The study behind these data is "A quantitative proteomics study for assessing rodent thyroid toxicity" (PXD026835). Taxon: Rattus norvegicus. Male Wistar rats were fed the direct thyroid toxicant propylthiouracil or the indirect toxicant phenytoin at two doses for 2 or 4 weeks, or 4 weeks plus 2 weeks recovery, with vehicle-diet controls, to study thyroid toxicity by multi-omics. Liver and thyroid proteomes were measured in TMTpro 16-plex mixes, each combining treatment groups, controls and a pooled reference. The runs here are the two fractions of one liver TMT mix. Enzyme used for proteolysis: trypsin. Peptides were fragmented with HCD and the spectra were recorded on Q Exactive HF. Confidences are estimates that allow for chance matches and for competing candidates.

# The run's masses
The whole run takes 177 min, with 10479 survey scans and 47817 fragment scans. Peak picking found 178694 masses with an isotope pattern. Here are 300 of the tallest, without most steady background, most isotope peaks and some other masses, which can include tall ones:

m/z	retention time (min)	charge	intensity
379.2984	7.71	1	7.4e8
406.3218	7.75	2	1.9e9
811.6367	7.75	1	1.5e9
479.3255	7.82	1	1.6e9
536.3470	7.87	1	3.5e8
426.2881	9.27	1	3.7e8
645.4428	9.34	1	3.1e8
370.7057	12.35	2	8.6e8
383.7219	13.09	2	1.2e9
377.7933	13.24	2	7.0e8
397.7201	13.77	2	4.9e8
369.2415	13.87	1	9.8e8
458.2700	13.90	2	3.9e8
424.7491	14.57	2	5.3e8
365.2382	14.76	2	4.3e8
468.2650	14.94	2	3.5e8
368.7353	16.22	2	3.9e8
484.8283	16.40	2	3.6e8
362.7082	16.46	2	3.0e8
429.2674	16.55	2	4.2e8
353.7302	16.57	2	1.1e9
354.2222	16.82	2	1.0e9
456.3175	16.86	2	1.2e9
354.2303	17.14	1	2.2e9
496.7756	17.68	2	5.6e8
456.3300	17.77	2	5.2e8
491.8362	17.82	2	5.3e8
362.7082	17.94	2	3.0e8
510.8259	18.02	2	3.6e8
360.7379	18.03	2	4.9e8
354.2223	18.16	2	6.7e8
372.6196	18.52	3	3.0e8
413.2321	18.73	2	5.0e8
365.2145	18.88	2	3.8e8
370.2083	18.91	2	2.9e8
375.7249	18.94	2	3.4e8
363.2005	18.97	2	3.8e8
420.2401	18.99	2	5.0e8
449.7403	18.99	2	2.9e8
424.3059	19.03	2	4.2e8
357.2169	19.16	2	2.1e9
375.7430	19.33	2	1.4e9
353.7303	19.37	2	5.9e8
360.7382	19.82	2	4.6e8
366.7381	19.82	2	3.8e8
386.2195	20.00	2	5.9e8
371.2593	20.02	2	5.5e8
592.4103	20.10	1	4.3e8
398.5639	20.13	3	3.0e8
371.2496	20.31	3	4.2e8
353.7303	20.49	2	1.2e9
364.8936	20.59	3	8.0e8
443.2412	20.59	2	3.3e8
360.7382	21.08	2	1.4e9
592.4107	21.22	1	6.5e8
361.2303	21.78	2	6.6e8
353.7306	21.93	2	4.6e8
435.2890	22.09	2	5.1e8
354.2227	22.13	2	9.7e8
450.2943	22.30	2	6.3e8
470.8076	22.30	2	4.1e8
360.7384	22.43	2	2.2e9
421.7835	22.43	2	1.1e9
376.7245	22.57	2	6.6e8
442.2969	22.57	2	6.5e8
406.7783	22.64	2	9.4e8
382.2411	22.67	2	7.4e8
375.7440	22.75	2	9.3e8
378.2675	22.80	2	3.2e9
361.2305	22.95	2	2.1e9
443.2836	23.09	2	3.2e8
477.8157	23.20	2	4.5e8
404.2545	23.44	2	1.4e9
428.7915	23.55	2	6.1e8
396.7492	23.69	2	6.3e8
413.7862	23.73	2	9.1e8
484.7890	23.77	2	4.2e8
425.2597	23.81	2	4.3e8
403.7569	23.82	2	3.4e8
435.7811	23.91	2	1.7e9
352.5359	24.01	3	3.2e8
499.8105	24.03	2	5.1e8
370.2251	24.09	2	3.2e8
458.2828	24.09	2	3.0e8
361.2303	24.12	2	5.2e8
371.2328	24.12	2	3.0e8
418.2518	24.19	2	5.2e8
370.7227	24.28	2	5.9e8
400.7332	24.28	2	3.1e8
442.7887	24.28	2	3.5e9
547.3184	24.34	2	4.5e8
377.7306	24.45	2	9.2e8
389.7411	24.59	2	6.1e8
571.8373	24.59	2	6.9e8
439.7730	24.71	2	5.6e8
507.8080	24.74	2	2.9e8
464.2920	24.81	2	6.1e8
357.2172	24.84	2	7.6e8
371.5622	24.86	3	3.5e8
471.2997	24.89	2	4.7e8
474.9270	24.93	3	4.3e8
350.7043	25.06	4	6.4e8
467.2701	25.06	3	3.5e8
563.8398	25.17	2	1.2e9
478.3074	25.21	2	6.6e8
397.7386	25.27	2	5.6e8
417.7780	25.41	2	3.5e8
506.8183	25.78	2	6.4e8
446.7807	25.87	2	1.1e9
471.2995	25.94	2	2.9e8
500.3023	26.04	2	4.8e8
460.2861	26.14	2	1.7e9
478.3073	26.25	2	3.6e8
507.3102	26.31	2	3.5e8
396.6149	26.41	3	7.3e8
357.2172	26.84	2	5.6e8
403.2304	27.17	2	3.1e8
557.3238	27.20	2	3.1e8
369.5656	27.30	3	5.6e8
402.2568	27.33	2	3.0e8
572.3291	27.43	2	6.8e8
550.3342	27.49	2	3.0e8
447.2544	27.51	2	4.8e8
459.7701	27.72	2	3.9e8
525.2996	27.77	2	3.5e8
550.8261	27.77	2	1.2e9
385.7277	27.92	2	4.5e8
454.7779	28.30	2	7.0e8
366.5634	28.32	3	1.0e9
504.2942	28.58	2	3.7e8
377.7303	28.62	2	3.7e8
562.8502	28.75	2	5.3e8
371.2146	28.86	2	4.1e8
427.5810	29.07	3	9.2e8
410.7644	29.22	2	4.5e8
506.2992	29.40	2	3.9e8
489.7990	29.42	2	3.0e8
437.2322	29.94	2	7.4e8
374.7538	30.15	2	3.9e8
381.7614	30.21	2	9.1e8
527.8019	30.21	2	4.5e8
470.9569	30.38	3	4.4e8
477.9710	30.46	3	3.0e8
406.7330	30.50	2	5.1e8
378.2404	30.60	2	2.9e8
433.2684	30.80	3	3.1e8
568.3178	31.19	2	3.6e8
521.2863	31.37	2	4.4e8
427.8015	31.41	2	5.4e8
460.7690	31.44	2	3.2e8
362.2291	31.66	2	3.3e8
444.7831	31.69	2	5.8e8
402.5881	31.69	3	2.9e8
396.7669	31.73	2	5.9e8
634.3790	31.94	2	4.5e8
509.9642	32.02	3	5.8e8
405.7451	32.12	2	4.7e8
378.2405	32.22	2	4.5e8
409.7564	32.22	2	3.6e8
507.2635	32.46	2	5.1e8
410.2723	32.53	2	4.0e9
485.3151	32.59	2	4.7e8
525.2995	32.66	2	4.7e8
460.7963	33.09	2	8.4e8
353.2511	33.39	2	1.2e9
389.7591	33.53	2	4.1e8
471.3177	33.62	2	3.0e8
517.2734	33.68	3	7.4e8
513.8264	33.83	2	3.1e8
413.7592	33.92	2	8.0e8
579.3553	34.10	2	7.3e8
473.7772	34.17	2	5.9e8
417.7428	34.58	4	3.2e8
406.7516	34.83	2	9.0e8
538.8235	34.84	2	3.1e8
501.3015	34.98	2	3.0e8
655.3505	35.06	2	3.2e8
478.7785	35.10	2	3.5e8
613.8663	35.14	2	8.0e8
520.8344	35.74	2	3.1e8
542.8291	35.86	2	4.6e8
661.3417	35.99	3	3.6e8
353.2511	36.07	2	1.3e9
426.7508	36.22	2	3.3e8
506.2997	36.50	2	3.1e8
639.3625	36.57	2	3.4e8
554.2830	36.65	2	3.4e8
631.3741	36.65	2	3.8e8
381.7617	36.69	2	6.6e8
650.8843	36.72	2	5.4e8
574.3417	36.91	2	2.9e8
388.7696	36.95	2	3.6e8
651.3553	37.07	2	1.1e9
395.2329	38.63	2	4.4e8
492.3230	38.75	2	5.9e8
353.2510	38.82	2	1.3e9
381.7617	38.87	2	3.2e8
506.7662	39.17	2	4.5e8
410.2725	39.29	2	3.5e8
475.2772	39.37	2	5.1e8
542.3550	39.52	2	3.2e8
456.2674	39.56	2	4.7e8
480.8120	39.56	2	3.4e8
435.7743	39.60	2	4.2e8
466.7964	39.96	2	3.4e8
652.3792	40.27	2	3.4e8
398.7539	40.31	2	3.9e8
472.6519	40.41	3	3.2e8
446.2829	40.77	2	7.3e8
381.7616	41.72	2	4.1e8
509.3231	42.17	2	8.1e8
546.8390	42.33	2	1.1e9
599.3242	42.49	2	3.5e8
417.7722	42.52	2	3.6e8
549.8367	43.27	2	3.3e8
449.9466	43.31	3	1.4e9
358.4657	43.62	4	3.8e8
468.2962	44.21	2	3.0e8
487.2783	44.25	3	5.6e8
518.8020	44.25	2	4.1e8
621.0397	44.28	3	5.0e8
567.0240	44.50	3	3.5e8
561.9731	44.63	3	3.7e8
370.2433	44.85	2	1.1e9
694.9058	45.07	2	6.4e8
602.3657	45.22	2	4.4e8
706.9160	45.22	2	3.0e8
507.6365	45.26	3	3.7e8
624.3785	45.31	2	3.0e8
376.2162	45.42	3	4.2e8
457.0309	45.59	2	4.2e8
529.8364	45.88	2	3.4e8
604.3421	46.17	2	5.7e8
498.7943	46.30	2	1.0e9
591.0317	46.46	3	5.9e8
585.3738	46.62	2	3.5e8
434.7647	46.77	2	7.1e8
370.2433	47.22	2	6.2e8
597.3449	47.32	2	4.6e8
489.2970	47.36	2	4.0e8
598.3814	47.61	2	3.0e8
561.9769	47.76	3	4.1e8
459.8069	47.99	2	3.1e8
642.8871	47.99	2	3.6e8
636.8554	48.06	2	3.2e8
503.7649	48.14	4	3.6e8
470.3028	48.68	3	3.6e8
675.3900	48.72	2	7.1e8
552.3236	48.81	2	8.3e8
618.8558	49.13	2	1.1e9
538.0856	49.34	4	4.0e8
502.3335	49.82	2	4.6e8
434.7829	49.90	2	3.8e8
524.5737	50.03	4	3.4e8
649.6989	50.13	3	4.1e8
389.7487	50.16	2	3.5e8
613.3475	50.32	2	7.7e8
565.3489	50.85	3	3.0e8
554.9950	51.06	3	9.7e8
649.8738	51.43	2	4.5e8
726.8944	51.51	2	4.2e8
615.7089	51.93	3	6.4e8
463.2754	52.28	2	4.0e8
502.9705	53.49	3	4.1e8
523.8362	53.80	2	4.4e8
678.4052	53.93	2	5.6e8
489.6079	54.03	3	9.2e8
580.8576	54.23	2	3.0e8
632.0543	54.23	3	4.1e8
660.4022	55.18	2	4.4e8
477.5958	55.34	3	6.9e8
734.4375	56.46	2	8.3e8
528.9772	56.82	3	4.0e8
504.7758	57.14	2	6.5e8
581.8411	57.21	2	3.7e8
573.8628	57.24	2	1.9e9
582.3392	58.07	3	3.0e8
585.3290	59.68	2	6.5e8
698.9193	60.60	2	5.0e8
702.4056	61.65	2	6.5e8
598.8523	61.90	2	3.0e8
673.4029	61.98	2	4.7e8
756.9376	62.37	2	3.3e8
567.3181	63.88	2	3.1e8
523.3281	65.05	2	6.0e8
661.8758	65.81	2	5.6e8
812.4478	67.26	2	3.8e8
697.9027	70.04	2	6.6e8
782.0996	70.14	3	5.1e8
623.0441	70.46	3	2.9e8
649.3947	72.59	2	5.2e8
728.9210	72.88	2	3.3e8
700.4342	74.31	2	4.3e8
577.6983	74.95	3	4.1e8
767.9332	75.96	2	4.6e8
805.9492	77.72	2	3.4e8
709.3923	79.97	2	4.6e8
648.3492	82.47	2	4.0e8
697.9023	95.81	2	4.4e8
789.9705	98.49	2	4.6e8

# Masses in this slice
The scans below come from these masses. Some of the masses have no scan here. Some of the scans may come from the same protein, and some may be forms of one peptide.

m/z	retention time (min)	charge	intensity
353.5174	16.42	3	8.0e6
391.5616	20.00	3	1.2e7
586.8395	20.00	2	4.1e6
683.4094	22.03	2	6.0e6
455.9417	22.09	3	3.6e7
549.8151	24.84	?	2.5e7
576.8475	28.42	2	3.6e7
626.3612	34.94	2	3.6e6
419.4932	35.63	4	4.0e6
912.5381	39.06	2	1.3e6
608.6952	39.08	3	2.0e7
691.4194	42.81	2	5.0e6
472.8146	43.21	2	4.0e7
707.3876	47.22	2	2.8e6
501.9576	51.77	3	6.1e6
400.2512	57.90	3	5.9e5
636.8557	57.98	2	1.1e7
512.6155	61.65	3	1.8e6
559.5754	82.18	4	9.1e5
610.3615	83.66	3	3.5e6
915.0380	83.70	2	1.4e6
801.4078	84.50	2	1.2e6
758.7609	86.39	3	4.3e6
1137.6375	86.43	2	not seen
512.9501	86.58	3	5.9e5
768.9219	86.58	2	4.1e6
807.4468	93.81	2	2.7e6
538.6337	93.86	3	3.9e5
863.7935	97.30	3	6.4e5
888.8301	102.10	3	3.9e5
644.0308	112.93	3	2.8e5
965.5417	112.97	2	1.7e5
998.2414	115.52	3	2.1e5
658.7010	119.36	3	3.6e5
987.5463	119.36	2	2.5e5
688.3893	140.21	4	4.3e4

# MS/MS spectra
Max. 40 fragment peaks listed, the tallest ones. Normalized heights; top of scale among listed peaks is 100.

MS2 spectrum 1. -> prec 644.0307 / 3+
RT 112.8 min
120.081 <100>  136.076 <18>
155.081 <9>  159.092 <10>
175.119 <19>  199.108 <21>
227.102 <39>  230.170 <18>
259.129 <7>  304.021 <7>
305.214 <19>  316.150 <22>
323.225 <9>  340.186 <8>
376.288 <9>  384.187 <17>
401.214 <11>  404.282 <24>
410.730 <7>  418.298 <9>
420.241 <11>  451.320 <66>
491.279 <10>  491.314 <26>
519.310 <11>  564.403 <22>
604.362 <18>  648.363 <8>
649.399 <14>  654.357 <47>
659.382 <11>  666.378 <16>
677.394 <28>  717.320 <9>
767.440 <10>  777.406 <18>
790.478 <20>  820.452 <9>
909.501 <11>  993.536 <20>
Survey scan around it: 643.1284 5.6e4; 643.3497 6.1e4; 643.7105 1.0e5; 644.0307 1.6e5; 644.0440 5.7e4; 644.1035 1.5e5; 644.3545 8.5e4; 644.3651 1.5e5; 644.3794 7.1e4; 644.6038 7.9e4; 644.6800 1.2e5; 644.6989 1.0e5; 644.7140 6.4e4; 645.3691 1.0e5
Hits:
1. (+304.21)-VSWLFPELPGVPER - confident
From: Putative hydroxypyruvate isomerase (Hyi, F1LZJ4)
Explained peaks: imm F 120.081; y6 654.357; internal PE 227.102; b3 677.394; b2 491.314; b1 404.282; internal PE-CO 199.108; b4 790.478; y9 993.536; y1 175.119; tag ion 305.214; y3-NH3 384.187; a3 649.399; y3 401.214; b3-H2O 659.382; y7 767.440; imm W 159.092; internal PG 155.081; a1 376.288; internal PEL 340.186

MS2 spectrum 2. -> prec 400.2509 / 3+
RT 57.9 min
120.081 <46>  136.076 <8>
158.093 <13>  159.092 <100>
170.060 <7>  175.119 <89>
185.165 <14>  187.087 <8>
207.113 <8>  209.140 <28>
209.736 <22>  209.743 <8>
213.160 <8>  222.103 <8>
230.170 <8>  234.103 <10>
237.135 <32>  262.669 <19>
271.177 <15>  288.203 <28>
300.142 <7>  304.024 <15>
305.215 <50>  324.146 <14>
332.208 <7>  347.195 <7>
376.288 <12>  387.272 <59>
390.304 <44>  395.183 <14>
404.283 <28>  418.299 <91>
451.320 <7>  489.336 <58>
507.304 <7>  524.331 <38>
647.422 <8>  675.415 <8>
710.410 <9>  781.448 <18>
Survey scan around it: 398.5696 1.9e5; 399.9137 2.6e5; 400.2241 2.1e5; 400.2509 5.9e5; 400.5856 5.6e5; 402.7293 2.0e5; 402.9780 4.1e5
Hits:
1. (+304.21)-IAWHVIR - confident
From: Carboxypeptidase B2 (Cpb2, Q9EQV9)
Explained peaks: imm W 159.092; b1 418.299; y1 175.119; y3 387.272; b2 489.336; tag ion 305.215; a1 390.304; y4 524.331; internal HV 237.135; y2 288.203; internal HV-CO 209.140; y4++ 262.669; y6 781.448; y2-NH3 271.177; internal AWH 395.183; internal VI-CO 185.165; internal WH 324.146; y1-NH3 158.093; y5 710.410; a3 647.422; internal VI 213.160; b3 675.415; y4-NH3 507.304; y5-NH3++ 347.195

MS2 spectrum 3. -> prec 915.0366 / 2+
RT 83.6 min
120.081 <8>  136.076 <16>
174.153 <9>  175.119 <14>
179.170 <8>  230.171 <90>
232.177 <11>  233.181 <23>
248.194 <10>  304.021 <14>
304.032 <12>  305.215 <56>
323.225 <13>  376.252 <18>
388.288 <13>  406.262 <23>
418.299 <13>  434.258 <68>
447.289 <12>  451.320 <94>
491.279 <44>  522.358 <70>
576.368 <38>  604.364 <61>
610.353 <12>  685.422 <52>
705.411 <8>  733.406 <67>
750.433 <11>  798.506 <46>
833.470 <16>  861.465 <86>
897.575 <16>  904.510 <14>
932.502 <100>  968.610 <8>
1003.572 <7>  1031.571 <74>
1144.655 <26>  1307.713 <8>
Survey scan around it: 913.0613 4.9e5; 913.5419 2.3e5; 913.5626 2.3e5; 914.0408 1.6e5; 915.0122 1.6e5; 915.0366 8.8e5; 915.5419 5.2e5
Hits:
1. (+304.21)-EGLEQAVLYAK(+304.21) - confident
From: Putative hydroxypyruvate isomerase (Hyi, F1LZJ4)
Explained peaks: b6 932.502; y1 451.320; b5 861.465; b7 1031.571; y2 522.358; b1 434.258; b4 733.406; b3 604.364; tag ion 305.215; y3 685.422; y4 798.506; b2 491.279; a3 576.368; b8 1144.655; a1 406.262; y5 897.575; imm Y 136.076; a5 833.470; a6 904.510; a4 705.411; y6 968.610; b9 1307.713; a7 1003.572

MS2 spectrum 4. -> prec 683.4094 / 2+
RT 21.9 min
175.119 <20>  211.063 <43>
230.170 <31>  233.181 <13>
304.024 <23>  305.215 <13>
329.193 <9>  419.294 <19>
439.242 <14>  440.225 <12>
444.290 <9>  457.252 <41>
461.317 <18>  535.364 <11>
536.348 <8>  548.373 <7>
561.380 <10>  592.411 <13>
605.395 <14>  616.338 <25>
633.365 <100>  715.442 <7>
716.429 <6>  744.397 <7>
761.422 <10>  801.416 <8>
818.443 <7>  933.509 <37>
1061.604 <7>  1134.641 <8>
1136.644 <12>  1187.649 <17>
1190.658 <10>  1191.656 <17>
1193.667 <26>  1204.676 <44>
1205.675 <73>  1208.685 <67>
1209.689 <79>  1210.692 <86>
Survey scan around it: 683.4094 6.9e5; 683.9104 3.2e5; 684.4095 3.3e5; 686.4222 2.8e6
Hits:
1. (+304.21)-RGDQGPK(+304.21) - confident
From: Eukaryotic translation initiation factor 4 gamma 1 (Eif4g1, D3ZU13)
Explained peaks: b3 633.365; b3-NH3 616.338; b1 461.317; y3 605.395; tag ion 305.215; b4 761.422; b5-NH3 801.416; b4-NH3 744.397; y2 548.373; y4-H2O 715.442; b5 818.443; y4-NH3 716.429

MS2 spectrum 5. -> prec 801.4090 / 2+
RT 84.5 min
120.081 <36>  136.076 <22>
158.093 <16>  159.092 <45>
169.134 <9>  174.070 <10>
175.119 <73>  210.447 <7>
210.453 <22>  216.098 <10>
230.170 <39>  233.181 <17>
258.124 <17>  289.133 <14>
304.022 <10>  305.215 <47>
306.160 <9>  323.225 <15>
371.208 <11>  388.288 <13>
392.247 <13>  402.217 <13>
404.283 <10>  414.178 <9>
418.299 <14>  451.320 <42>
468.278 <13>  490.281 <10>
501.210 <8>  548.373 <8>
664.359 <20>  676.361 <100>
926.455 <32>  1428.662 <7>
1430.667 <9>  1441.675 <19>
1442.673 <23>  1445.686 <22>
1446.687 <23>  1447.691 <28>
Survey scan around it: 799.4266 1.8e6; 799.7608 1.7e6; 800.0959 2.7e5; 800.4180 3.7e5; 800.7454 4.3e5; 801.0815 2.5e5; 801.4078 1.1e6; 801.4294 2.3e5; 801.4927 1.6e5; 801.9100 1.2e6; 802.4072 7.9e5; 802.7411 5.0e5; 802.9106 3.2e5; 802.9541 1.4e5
Hits:
1. (+304.21)-SGSQFDWALMR - confident
From: Leucine-rich PPR motif-containing protein, mitochondrial (Lrpprc, Q5SGE0)
Explained peaks: y5 676.361; y1 175.119; tag ion 305.215; imm W 159.092; imm F 120.081; b6 926.455; b4 664.359; internal WA 258.124; y1-NH3 158.093; y2-NH3 289.133; y3-NH3 402.217; b1 392.247; internal WAL 371.208; y4 490.281; internal SQ 216.098; y2 306.160

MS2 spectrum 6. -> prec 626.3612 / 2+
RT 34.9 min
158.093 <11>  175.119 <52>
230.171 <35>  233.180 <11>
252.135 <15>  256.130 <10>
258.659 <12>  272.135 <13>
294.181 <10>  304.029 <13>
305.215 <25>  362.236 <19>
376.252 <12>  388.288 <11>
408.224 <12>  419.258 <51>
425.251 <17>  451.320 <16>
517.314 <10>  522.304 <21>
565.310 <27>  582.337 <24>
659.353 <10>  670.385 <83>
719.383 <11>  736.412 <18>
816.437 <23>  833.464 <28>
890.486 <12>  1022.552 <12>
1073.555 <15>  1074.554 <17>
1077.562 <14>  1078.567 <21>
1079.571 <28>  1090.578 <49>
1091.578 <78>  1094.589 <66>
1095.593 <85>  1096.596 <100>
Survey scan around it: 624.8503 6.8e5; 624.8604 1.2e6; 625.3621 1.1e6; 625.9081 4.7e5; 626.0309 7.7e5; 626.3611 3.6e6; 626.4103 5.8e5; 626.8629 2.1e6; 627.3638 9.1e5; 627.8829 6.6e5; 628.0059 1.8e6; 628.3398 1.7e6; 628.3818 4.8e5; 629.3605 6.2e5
Hits:
1. (+304.21)-GGPPGPPVNR - confident
From: Eukaryotic translation initiation factor 4 gamma 1 (Eif4g1, D3ZU13)
Explained peaks: b5 670.385; y1 175.119; b2 419.258; y8 833.464; y5-NH3 565.310; tag ion 305.215; y5 582.337; y8-NH3 816.437; b1 362.236; y7 736.412; internal GPP 252.135; y2-NH3 272.135; y9 890.486; internal PPVN 408.224; y1-NH3 158.093; y7-NH3 719.383; internal PPV 294.181

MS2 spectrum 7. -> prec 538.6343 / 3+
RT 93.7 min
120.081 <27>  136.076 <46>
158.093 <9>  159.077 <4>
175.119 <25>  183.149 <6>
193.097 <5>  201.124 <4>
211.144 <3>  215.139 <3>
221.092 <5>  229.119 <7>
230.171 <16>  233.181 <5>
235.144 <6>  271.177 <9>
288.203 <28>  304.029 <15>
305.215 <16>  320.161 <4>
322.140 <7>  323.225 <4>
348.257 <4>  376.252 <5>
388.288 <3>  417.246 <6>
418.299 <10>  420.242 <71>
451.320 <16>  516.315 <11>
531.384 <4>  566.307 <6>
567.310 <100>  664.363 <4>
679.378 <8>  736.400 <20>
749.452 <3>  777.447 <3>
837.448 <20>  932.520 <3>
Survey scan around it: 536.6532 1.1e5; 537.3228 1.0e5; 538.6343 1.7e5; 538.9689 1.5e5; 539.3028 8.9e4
Hits:
1. (+304.21)-DFPLTGYVELR - confident
From: NADH dehydrogenase [ubiquinone] iron-sulfur protein 3, mitochondrial (Ndufs3, D3ZG43)
Explained peaks: b2 567.310; b1 420.242; imm Y 136.076; y2 288.203; imm F 120.081; y1 175.119; y7 837.448; y6 736.400; tag ion 305.215; y4 516.315; y1-NH3 158.093; y2-NH3 271.177; y5 679.378; internal TGY 322.140; internal VE 229.119; y3 417.246; internal PL-CO 183.149; internal GY-CO 193.097; internal GY 221.092; b3 664.363; internal GYV 320.161; internal TG 159.077; internal VE-CO 201.124; a4 749.452; b4 777.447; internal LT 215.139; y8-H2O 932.520; internal PL 211.144

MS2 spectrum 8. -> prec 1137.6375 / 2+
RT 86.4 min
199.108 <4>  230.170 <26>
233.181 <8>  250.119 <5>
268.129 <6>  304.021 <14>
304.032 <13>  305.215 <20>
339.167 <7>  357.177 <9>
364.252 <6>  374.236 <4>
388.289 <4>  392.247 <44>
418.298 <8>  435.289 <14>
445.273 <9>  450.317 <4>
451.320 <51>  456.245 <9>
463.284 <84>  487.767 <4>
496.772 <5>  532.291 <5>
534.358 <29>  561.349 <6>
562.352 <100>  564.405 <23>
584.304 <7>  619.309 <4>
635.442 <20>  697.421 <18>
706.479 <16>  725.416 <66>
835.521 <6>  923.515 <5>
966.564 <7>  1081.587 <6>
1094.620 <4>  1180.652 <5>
Hits:
1. (+304.21)-SAVYPTSAVQMEAALK(+304.21) - confident
From: Mitochondrial peptide methionine sulfoxide reductase (Msra, Q923M1)
Explained peaks: b3 562.352; b2 463.284; b4 725.416; y1 451.320; b1 392.247; a3 534.358; y2 564.405; tag ion 305.215; y3 635.442; a4 697.421; y4 706.479; a2 435.289; b2-H2O 445.273; internal PTSA 357.177; internal PTSAV 456.245; internal PTSAVQ 584.304; y6 966.564; b8 1081.587; a1 364.252; y5 835.521; b9 1180.652; b6 923.515; internal PT 199.108; y7 1094.620

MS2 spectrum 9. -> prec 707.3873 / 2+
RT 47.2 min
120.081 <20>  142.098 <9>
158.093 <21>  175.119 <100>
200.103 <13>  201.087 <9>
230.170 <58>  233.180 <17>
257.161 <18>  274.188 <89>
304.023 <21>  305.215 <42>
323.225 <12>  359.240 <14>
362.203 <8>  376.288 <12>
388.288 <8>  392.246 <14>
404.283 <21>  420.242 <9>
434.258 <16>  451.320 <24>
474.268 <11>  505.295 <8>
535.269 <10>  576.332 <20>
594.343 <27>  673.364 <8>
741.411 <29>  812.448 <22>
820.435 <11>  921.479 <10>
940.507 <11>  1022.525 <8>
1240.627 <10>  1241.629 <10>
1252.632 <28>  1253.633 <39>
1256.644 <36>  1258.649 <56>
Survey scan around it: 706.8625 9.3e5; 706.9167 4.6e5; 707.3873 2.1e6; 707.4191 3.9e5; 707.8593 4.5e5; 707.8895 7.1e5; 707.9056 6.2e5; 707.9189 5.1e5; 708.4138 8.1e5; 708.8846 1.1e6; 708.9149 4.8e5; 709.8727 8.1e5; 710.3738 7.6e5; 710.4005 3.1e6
Hits:
1. (+304.21)-STTFAQAEVR - confident
From: Leucine-rich PPR motif-containing protein, mitochondrial (Lrpprc, Q5SGE0)
Explained peaks: y1 175.119; y2 274.188; tag ion 305.215; b4 741.411; b3 594.343; b5 812.448; y1-NH3 158.093; b3-H2O 576.332; imm F 120.081; y2-NH3 257.161; b1 392.246; internal AQ 200.103; b6 940.507; y4 474.268; y7 820.435; y8 921.479; internal AE 201.087; y9 1022.525; y6 673.364

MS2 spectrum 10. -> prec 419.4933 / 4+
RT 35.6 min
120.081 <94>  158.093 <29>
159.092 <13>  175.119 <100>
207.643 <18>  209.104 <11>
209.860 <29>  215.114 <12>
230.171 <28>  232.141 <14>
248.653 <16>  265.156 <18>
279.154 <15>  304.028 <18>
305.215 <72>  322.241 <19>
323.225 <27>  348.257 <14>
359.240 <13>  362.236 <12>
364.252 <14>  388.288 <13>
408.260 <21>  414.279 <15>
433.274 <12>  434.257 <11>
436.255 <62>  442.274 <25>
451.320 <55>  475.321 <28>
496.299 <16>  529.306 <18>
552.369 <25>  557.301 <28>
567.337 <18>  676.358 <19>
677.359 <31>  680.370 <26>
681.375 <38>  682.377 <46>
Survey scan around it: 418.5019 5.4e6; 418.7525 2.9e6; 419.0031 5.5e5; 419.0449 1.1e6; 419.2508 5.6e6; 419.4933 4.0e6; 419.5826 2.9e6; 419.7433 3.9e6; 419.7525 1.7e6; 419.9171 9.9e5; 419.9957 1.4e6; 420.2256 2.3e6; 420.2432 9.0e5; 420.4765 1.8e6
Hits: no peptide assigned

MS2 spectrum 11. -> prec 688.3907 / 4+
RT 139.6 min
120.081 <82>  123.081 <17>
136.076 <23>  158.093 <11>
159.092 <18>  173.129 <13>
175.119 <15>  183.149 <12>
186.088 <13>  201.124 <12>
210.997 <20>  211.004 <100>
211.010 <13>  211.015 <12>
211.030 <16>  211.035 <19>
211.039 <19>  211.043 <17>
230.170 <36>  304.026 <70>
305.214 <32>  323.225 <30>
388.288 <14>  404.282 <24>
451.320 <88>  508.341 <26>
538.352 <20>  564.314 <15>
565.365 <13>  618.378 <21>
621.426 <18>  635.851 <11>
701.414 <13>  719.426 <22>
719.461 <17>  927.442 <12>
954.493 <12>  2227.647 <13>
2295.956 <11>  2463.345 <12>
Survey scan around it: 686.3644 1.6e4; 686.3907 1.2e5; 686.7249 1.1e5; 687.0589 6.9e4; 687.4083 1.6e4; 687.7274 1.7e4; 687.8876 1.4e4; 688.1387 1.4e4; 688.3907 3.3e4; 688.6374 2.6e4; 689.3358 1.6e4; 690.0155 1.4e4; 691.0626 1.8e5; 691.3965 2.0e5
Hits: unidentified

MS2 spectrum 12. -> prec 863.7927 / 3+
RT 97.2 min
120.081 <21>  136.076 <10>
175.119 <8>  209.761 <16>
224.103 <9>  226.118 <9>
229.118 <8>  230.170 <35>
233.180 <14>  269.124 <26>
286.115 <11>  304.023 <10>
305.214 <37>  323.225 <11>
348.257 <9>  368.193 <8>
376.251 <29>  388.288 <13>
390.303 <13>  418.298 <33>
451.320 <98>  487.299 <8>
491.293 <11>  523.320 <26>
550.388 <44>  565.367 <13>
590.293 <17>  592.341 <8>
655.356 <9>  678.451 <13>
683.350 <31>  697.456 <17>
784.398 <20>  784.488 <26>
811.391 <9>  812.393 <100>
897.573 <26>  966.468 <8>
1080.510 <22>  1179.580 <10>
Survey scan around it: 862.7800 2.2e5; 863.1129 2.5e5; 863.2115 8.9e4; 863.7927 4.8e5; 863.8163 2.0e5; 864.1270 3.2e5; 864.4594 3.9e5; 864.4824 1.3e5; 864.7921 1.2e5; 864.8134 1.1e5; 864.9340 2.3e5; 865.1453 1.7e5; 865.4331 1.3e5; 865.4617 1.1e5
Hits:
1. (+304.21)-AFC(+57.02)EPGNVENNGVLSFVK(+304.21) - confident
From: Tyrosine--tRNA ligase, cytoplasmic (Yars1, Q4KM49)
Explained peaks: b4 812.393; y1 451.320; y2 550.388; tag ion 305.214; b3 683.350; b1 376.251; b2 523.320; internal PGN 269.124; y5 897.573; y4 784.488; b7 1080.510; imm F 120.081; a4 784.398; y3 697.456; internal NNG 286.115; b8 1179.580; a3 655.356; a1 348.257; b6 966.468; internal PGNV 368.193; internal VE 229.118

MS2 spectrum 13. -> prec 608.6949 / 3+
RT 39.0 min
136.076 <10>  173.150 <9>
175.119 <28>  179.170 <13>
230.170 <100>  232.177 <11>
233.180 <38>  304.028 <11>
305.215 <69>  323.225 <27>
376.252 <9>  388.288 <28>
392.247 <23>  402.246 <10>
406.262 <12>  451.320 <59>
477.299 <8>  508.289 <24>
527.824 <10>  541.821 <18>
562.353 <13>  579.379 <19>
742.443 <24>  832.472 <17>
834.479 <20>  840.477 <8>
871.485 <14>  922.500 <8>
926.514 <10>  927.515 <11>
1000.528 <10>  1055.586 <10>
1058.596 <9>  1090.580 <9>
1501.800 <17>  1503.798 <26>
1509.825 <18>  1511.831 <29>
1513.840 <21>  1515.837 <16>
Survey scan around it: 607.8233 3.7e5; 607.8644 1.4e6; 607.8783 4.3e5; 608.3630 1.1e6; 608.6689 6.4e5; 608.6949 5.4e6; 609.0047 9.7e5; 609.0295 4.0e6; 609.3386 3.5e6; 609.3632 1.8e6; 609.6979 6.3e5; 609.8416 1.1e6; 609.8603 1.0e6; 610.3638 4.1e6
Hits:
1. (+304.21)-SK(+304.21)EEYQK(+304.21) - confident
From: Mitochondrial peptide methionine sulfoxide reductase (Msra, Q923M1)
Explained peaks: tag ion 305.215; y1 451.320; y3 742.443; b1 392.247; y2 579.379; b4++ 541.821; y4 871.485; y2-NH3 562.353; y5 1000.528; imm Y 136.076; b3++ 477.299

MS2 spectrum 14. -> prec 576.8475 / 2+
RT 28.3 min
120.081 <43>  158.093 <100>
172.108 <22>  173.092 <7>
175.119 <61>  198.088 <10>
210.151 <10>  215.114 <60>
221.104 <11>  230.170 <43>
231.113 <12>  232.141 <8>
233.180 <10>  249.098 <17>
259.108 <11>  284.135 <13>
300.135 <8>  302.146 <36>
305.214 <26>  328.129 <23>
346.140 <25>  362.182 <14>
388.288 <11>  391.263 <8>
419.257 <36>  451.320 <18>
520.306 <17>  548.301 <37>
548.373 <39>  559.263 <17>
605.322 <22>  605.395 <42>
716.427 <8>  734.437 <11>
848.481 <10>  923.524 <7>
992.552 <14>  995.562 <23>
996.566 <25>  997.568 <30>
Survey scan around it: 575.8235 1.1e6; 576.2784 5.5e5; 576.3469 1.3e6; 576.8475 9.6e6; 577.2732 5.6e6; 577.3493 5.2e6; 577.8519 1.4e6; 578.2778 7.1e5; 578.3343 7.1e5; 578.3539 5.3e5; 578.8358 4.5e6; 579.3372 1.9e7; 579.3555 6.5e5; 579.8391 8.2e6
Hits: unknown

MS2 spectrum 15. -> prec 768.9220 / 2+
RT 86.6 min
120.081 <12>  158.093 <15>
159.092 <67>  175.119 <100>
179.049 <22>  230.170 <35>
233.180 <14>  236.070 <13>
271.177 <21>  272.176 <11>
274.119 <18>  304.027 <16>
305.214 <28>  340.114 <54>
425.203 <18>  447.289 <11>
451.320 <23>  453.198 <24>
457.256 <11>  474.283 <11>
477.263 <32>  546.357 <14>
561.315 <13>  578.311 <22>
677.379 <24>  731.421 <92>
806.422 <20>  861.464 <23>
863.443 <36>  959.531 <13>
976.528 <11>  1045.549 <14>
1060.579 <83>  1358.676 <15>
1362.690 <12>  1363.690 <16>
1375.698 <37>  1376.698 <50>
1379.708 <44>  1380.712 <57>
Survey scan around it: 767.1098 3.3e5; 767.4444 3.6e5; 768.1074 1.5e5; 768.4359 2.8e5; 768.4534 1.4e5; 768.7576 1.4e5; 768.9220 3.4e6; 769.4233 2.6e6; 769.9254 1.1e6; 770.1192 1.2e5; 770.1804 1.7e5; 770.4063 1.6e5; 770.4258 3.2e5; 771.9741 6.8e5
Hits:
1. (+304.21)-GDTVEGLSWLR - confident
From: Putative hydroxypyruvate isomerase (Hyi, F1LZJ4)
Explained peaks: y1 175.119; y6 731.421; y9 1060.579; imm W 159.092; b6 863.443; b2 477.263; tag ion 305.214; b4 677.379; b3 578.311; y2-NH3 271.177; b5 806.422; internal SW 274.119; y1-NH3 158.093; b8-H2O 1045.549; y8 959.531; y4 561.315; y3 474.283; b7 976.528; y3-NH3 457.256

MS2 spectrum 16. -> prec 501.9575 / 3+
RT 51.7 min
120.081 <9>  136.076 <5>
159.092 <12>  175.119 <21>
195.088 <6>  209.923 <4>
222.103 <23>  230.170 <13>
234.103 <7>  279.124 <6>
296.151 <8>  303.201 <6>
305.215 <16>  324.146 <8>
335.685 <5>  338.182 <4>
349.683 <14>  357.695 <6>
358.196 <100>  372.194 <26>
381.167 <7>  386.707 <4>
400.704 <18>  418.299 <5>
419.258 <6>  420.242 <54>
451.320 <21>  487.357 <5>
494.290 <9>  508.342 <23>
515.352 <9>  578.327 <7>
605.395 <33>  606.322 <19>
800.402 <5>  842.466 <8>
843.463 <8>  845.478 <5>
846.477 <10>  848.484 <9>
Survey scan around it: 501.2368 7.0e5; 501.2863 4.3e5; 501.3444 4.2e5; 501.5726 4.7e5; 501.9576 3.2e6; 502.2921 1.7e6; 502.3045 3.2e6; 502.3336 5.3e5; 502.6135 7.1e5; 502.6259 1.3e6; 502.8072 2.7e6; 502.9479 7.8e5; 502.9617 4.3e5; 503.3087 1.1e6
Hits:
1. (+304.21)-DWHGVPGK(+304.21) - confident
From: Aa1018 (Vtn, Q7TQ11)
Explained peaks: b1 420.242; y3 605.395; b3++ 372.194; y2 508.342; y1 451.320; b2 606.322; b4++ 400.704; tag ion 305.215; imm W 159.092; internal WHG 381.167; a2 578.327; y3++ 303.201; b4 800.402

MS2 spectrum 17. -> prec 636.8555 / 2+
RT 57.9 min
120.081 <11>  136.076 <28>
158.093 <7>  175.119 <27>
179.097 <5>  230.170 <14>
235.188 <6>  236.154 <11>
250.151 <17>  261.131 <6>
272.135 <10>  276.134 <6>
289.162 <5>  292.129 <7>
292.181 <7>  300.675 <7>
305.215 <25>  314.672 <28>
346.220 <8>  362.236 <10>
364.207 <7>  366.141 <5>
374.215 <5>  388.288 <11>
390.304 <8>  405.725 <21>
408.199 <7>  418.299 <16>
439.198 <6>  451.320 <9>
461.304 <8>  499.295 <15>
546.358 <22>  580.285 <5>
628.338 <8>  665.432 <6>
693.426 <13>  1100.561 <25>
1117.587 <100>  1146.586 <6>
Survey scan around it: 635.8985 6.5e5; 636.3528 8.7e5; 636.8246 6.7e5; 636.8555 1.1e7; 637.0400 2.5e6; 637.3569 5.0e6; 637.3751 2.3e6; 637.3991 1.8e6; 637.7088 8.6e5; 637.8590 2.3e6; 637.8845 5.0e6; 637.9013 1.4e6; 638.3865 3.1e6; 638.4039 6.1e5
Hits:
1. (+304.21)-LQFYQNR - confident
Explained peaks: imm Y 136.076; y1 175.119; tag ion 305.215; b2 546.358; b1 418.299; b3 693.426; imm F 120.081; y2-NH3 272.135; p-NH3++ 628.338; a1 390.304; y1-NH3 158.093; internal QFY 439.198; a3 665.432; y4 580.285; y2 289.162

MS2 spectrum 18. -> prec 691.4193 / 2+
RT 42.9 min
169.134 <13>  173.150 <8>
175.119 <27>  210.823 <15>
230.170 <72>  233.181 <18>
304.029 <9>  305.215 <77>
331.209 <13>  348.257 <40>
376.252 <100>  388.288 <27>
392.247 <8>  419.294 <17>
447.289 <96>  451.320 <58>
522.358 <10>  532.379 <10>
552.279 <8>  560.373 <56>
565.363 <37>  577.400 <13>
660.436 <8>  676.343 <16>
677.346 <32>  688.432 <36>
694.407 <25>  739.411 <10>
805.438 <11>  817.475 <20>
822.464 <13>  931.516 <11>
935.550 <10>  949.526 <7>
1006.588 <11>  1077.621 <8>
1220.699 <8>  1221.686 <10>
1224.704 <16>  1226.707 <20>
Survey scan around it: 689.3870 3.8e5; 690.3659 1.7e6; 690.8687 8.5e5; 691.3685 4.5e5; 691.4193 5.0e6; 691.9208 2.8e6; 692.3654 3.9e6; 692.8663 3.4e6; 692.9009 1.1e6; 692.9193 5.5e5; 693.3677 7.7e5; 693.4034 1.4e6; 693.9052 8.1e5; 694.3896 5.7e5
Hits:
1. (+304.21)-AALQENK(+304.21) - confident
From: Leucine-rich PPR motif-containing protein, mitochondrial (Lrpprc, Q5SGE0)
Explained peaks: b1 376.252; b2 447.289; tag ion 305.215; y1 451.320; b3 560.373; a1 348.257; y2 565.363; b4 688.432; y3 694.407; b5 817.475; a2 419.294; y4 822.464; y6 1006.588; y4-NH3 805.438; b6 931.516; a3 532.379; y5 935.550; a4 660.436

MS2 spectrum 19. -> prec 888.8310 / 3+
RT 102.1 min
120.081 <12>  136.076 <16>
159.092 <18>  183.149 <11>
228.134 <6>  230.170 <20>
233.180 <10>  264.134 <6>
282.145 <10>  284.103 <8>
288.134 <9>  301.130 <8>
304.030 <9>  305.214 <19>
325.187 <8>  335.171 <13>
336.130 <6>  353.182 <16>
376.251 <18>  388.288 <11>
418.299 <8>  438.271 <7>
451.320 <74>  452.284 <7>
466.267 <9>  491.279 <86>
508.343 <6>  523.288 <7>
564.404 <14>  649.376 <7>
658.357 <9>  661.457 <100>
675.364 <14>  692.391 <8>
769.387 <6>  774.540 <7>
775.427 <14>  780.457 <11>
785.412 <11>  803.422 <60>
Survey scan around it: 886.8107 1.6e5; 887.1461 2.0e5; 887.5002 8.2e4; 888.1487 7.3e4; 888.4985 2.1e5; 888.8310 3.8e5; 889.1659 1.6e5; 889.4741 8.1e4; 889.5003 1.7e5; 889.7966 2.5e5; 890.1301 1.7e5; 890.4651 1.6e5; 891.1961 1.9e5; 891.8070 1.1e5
Hits:
1. (+304.21)-ADPSQPPSALGYTWNIPIK(+304.21) via the M+1 peak - fairly confident
From: Glutamyl aminopeptidase (Enpep, P50123)
Explained peaks: y3 661.457; b2 491.279; y1 451.320; b5 803.422; tag ion 305.214; imm W 159.092; b1 376.251; imm Y 136.076; internal PPSA 353.182; y2 564.404; b4 675.364; a5 775.427; b5-H2O 785.412; internal PPS 282.145; internal TW 288.134; internal PPSAL 466.267; internal WN 301.130; internal NIP 325.187; internal NIPI 438.271; internal PPSALG 523.288; y4 774.540; internal NI 228.134; internal PPS-H2O 264.134

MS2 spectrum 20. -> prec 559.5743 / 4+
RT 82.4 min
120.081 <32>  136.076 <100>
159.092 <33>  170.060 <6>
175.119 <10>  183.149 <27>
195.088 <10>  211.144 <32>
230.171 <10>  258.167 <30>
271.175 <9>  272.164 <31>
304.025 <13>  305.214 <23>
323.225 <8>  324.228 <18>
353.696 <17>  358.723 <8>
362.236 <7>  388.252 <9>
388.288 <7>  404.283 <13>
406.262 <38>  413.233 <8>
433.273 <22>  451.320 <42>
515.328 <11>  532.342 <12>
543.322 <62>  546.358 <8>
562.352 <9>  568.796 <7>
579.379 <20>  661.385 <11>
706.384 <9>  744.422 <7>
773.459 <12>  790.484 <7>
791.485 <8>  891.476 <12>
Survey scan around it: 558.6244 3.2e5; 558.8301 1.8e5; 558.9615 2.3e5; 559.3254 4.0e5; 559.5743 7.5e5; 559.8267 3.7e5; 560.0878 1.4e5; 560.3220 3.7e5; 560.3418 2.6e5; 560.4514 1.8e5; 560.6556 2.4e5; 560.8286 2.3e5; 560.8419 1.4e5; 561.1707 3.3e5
Hits:
1. (+304.21)-THYFWPLLVGHQK(+304.21) via the M+1 peak - confident
From: Leucine-rich PPR motif-containing protein, mitochondrial (Lrpprc, Q5SGE0)
Explained peaks: imm Y 136.076; b2 543.322; y1 451.320; b1 406.262; imm W 159.092; imm F 120.081; internal PL 211.144; b2++ 272.164; internal PL-CO 183.149; tag ion 305.214; y2 579.379; internal PLL 324.228; b3++ 353.696; y4 773.459; a2 515.328; internal GH 195.088; y2-NH3 562.352; b3 706.384; y3++ 358.723; b6++ 568.796

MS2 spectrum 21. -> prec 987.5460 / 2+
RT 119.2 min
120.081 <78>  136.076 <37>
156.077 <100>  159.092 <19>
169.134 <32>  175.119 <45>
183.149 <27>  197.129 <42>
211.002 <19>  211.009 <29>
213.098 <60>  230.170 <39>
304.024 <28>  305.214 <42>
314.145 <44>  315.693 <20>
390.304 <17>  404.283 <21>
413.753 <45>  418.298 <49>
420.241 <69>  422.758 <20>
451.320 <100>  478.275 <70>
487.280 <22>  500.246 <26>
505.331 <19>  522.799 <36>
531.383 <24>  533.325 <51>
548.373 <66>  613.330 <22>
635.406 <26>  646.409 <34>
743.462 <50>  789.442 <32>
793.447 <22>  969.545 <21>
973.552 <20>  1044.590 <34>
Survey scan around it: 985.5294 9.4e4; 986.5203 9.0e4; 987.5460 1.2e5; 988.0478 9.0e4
Hits:
1. (+304.21)-DLPITEAVFSALVTGH - confident
From: Leucine-rich PPR motif-containing protein, mitochondrial (Lrpprc, Q5SGE0)
Explained peaks: y1 156.077; imm F 120.081; b1 420.241; y2 213.098; b2 533.325; b4 743.462; y3 314.145; tag ion 305.214; b7 1044.590; b6 973.552; a2 505.331

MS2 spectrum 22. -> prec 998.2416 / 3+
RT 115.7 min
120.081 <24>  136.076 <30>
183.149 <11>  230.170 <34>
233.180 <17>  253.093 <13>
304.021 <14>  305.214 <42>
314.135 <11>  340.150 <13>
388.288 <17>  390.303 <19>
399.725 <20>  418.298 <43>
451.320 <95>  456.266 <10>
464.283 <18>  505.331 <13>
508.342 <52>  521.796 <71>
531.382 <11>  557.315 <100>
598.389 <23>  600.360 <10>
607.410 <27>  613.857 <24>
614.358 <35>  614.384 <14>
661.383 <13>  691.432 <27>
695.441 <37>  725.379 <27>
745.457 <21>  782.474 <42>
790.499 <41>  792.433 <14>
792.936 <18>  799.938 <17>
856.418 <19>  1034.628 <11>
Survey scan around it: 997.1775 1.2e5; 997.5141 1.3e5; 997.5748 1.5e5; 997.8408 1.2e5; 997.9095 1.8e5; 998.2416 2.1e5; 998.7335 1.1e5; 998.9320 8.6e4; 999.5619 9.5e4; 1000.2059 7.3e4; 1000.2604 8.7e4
Hits: no peptide assigned

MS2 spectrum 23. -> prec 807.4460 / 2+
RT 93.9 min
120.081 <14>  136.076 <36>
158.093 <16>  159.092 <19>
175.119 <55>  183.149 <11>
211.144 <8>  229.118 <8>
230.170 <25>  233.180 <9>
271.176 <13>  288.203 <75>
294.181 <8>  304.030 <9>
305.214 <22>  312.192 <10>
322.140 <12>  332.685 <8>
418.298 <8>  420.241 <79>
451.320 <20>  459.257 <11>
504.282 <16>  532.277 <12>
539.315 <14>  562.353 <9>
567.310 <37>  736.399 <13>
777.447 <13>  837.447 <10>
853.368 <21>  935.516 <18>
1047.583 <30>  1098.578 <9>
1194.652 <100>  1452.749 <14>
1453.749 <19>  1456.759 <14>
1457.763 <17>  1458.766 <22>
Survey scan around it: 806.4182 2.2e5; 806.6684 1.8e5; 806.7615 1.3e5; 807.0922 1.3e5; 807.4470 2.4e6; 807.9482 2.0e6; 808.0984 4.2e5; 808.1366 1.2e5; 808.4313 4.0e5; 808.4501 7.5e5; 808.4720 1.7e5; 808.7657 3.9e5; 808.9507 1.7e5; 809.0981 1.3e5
The same neutral mass as scan 7, at another charge and at about the same time. Shared peaks include that scan's b1, b2, b4, y1, y2, y6 and y7.
Hits:
1. (+304.21)-DFPLTGYVELR - confident
From: NADH dehydrogenase [ubiquinone] iron-sulfur protein 3, mitochondrial (Ndufs3, D3ZG43)
Explained peaks: y10 1194.652; b1 420.241; y2 288.203; y1 175.119; b2 567.310; imm Y 136.076; y9 1047.583; tag ion 305.214; b6 935.516; y1-NH3 158.093; imm F 120.081; a2 539.315; y2-NH3 271.176; b4 777.447; y6 736.399; internal TGY 322.140; internal PLTGY 532.277; internal PL-CO 183.149; internal FPLT 459.257; y7 837.447; internal PLT 312.192; b7 1098.578; internal PLT-H2O 294.181; internal PL 211.144; internal VE 229.118

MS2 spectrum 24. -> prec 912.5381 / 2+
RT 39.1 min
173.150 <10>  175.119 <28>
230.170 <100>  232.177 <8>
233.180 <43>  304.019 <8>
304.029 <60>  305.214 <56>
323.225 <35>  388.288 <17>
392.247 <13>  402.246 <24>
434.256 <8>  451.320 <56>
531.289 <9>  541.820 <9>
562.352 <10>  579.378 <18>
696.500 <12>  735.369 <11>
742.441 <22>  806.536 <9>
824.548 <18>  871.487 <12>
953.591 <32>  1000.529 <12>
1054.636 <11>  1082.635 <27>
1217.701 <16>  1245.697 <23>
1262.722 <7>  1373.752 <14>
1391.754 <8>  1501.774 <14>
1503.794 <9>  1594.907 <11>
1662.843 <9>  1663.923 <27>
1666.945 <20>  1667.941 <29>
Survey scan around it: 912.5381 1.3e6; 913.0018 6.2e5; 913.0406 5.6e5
The same neutral mass as scan 13, at another charge and at about the same time. Shared peaks include scan 13's b1, b4++, y1, y2, y3, y4 and y5.
Hits:
1. (+304.21)-SK(+304.21)EEYQK(+304.21) - confident
From: Mitochondrial peptide methionine sulfoxide reductase (Msra, Q923M1)
Explained peaks: tag ion 305.214; y1 451.320; b3 953.591; b4 1082.635; b5 1245.697; y3 742.441; b2 824.548; y2 579.378; a5 1217.701; b6 1373.752; b1 392.247; y5 1000.529; y4 871.487; a4 1054.636; y2-NH3 562.352; b2-H2O 806.536; b4++ 541.820

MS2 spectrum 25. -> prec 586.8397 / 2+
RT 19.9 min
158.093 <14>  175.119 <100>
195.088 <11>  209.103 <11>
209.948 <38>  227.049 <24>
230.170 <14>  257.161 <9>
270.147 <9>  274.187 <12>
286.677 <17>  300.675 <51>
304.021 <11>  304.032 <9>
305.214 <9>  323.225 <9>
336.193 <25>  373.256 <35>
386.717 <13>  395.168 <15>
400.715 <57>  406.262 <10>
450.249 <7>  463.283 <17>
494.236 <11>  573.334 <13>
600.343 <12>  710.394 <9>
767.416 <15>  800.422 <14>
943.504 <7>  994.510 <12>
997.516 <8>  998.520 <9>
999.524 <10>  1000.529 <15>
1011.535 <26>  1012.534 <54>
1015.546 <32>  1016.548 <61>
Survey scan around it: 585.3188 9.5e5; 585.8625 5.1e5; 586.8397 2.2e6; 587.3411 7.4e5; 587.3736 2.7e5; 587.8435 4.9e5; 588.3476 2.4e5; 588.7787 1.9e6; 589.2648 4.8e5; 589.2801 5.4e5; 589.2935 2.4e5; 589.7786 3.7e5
Hits:
1. (+304.21)-TGHAEVVR - confident
From: Mitochondrial peptide methionine sulfoxide reductase (Msra, Q923M1)
Explained peaks: y1 175.119; b5++ 400.715; y3 373.256; b4++ 336.193; b2 463.283; y7 767.416; internal GHAE 395.168; b5 800.422; y1-NH3 158.093; y5 573.334; y2 274.187; b3 600.343; internal HA 209.103; internal GH 195.088; b1 406.262; y2-NH3 257.161; y6 710.394; tag ion 305.214; b6++ 450.249

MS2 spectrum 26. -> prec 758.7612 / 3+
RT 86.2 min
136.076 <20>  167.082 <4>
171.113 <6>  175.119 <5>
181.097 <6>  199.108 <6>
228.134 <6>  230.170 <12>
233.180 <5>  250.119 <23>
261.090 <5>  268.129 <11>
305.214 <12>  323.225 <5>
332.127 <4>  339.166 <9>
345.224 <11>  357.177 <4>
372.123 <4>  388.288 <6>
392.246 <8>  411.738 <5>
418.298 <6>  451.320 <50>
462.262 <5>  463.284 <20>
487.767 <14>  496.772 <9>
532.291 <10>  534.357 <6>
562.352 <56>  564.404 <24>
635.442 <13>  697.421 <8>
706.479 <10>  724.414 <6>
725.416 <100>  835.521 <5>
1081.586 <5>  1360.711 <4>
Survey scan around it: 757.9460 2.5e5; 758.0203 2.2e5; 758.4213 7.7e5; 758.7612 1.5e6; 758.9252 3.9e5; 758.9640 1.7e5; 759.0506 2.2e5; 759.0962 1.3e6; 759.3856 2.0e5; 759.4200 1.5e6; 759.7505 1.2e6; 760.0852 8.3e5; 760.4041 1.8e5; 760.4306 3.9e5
Same neutral mass as scan 8, at another charge and at about the same time. Shared peaks include scan 8's b3, b4, b8, y1, y2, y3, y4 and y5.
Hits:
1. (+304.21)-SAVYPTSAVQMEAALK(+304.21) - confident
From: Mitochondrial peptide methionine sulfoxide reductase (Msra, Q923M1)
Explained peaks: b4 725.416; b3 562.352; y1 451.320; y2 564.404; b2 463.284; imm Y 136.076; y3 635.442; tag ion 305.214; y4 706.479; b1 392.246; a4 697.421; internal AV 171.113; internal PT-H2O 181.097; a3 534.357; internal PT 199.108; internal VQ 228.134; b8 1081.586; internal ME 261.090; y5 835.521; internal PTSA 357.177; internal MEA 332.127

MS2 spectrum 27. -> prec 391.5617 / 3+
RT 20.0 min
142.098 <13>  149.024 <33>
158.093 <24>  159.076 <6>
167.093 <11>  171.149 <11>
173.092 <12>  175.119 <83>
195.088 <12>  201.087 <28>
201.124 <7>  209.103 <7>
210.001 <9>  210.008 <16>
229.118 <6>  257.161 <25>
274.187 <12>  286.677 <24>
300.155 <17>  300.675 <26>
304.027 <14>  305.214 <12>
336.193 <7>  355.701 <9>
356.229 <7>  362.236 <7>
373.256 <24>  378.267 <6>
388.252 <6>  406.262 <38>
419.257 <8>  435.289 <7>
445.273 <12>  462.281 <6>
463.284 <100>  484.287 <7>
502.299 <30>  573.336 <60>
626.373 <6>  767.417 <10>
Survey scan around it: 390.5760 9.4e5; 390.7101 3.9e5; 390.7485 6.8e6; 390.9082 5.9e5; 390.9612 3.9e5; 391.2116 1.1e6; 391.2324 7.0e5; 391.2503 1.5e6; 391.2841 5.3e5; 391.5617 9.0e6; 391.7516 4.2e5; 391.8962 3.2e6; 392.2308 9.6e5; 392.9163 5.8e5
Same neutral mass as scan 25, in a different charge state and at about the same time. Shared peaks include scan 25's b1, b2, b4++, y1, y2, y3, y5 and y7.
Hits:
1. (+304.21)-TGHAEVVR - confident
From: Mitochondrial peptide methionine sulfoxide reductase (Msra, Q923M1)
Explained peaks: b2 463.284; y1 175.119; y5 573.336; b1 406.262; y4 502.299; internal AE 201.087; b3++ 300.675; y2-NH3 257.161; y3 373.256; y1-NH3 158.093; internal AEV 300.155; b2-H2O 445.273; internal GH 195.088; tag ion 305.214; y2 274.187; internal AE-CO 173.092; internal GH-CO 167.093; y7 767.417; y6++ 355.701; b4++ 336.193; a2 435.289; internal EV-CO 201.124; y3-NH3 356.229; y4-H2O 484.287; internal HA 209.103; a1 378.267; internal EV 229.118

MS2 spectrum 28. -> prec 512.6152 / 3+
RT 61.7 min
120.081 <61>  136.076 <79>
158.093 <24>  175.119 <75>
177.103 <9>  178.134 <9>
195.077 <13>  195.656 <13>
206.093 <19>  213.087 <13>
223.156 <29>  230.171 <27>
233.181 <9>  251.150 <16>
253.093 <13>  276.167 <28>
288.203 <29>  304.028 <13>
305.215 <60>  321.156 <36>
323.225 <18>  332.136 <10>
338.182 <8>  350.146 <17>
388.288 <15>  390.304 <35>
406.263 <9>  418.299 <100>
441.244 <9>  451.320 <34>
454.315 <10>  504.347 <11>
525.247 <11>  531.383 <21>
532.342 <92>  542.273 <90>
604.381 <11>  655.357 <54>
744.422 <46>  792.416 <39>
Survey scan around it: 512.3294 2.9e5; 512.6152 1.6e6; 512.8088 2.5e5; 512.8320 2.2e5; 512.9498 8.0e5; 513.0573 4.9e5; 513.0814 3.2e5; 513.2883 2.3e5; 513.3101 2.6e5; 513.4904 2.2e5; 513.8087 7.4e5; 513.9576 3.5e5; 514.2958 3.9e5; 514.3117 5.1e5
Hits:
1. (+304.21)-INPDHIGFYR - confident
From: Glutamyl aminopeptidase (Enpep, P50123)
Explained peaks: b1 418.299; b2 532.342; y4 542.273; imm Y 136.076; y1 175.119; imm F 120.081; tag ion 305.215; y5 655.357; b4 744.422; y6 792.416; y2-NH3 321.156; a1 390.304; internal HI-CO 223.156; y1-NH3 158.093; internal PDH 350.146; internal HI 251.150; internal DH 253.093; internal PD 213.087; y4-NH3 525.247; a2 504.347; b5++ 441.244; y2 338.182

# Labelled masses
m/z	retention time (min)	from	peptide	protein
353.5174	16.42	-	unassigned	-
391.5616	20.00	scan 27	(+304.21)-TGHAEVVR	Msra
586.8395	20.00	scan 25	(+304.21)-TGHAEVVR	Msra
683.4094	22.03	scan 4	(+304.21)-RGDQGPK(+304.21)	Eif4g1
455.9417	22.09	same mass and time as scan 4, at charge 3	(+304.21)-RGDQGPK(+304.21)	Eif4g1
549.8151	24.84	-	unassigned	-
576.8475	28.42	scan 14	unassigned	-
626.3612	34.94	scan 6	(+304.21)-GGPPGPPVNR	Eif4g1
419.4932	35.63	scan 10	unassigned	-
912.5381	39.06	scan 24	(+304.21)-SK(+304.21)EEYQK(+304.21)	Msra
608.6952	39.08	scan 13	(+304.21)-SK(+304.21)EEYQK(+304.21)	Msra
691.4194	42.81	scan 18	(+304.21)-AALQENK(+304.21)	Lrpprc
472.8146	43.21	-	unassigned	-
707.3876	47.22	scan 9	(+304.21)-STTFAQAEVR	Lrpprc
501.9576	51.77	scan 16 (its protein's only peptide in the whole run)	(+304.21)-DWHGVPGK(+304.21)	Vtn (rests on one peptide)
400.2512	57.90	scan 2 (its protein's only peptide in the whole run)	(+304.21)-IAWHVIR	Cpb2 (rests on one peptide)
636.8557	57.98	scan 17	(+304.21)-LQFYQNR	-
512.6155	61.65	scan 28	(+304.21)-INPDHIGFYR	Enpep
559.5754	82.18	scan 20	(+304.21)-THYFWPLLVGHQK(+304.21) via the M+1 peak	Lrpprc
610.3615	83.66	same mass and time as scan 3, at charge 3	(+304.21)-EGLEQAVLYAK(+304.21)	Hyi
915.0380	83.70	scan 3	(+304.21)-EGLEQAVLYAK(+304.21)	Hyi
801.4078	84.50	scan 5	(+304.21)-SGSQFDWALMR	Lrpprc
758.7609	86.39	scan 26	(+304.21)-SAVYPTSAVQMEAALK(+304.21)	Msra
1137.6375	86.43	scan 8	(+304.21)-SAVYPTSAVQMEAALK(+304.21)	Msra
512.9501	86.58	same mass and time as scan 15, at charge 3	(+304.21)-GDTVEGLSWLR	Hyi
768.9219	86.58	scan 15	(+304.21)-GDTVEGLSWLR	Hyi
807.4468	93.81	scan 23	(+304.21)-DFPLTGYVELR	Ndufs3
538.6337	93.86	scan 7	(+304.21)-DFPLTGYVELR	Ndufs3
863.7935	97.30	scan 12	(+304.21)-AFC(+57.02)EPGNVENNGVLSFVK(+304.21)	Yars1
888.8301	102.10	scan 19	(+304.21)-ADPSQPPSALGYTWNIPIK(+304.21) via the M+1 peak	Enpep
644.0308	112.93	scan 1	(+304.21)-VSWLFPELPGVPER	Hyi
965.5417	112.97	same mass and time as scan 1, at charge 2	(+304.21)-VSWLFPELPGVPER	Hyi
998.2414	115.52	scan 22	unassigned	-
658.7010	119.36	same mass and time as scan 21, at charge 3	(+304.21)-DLPITEAVFSALVTGH	Lrpprc
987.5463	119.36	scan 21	(+304.21)-DLPITEAVFSALVTGH	Lrpprc
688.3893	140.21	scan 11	unassigned	-

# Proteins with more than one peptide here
- Scans 1, 3 and 15: 3 peptides of Putative hydroxypyruvate isomerase (Hyi, F1LZJ4). These scans cover residues 10-23, 88-98 and 254-264 of its 277 residues.
- Scans 4 and 6: 2 peptides of Eukaryotic translation initiation factor 4 gamma 1 (Eif4g1, D3ZU13). These scans cover residues 997-1003 and 1036-1045 of its 1599 residues.
- Scans 5, 9, 18, 20 and 21: 5 peptides of Leucine-rich PPR motif-containing protein, mitochondrial (Lrpprc, Q5SGE0). These scans cover residues 78-88, 226-241, 438-450, 492-498 and 503-512 of its 1392 residues.
- Scans 8, 13, 24, 25, 26 and 27: 3 peptides of Mitochondrial peptide methionine sulfoxide reductase (Msra, Q923M1). These scans cover residues 111-118 and 157-179 of its 233 residues.
- Scans 19 and 28: 2 peptides of Glutamyl aminopeptidase (Enpep, P50123). These scans cover residues 558-576 and 610-619 of its 945 residues.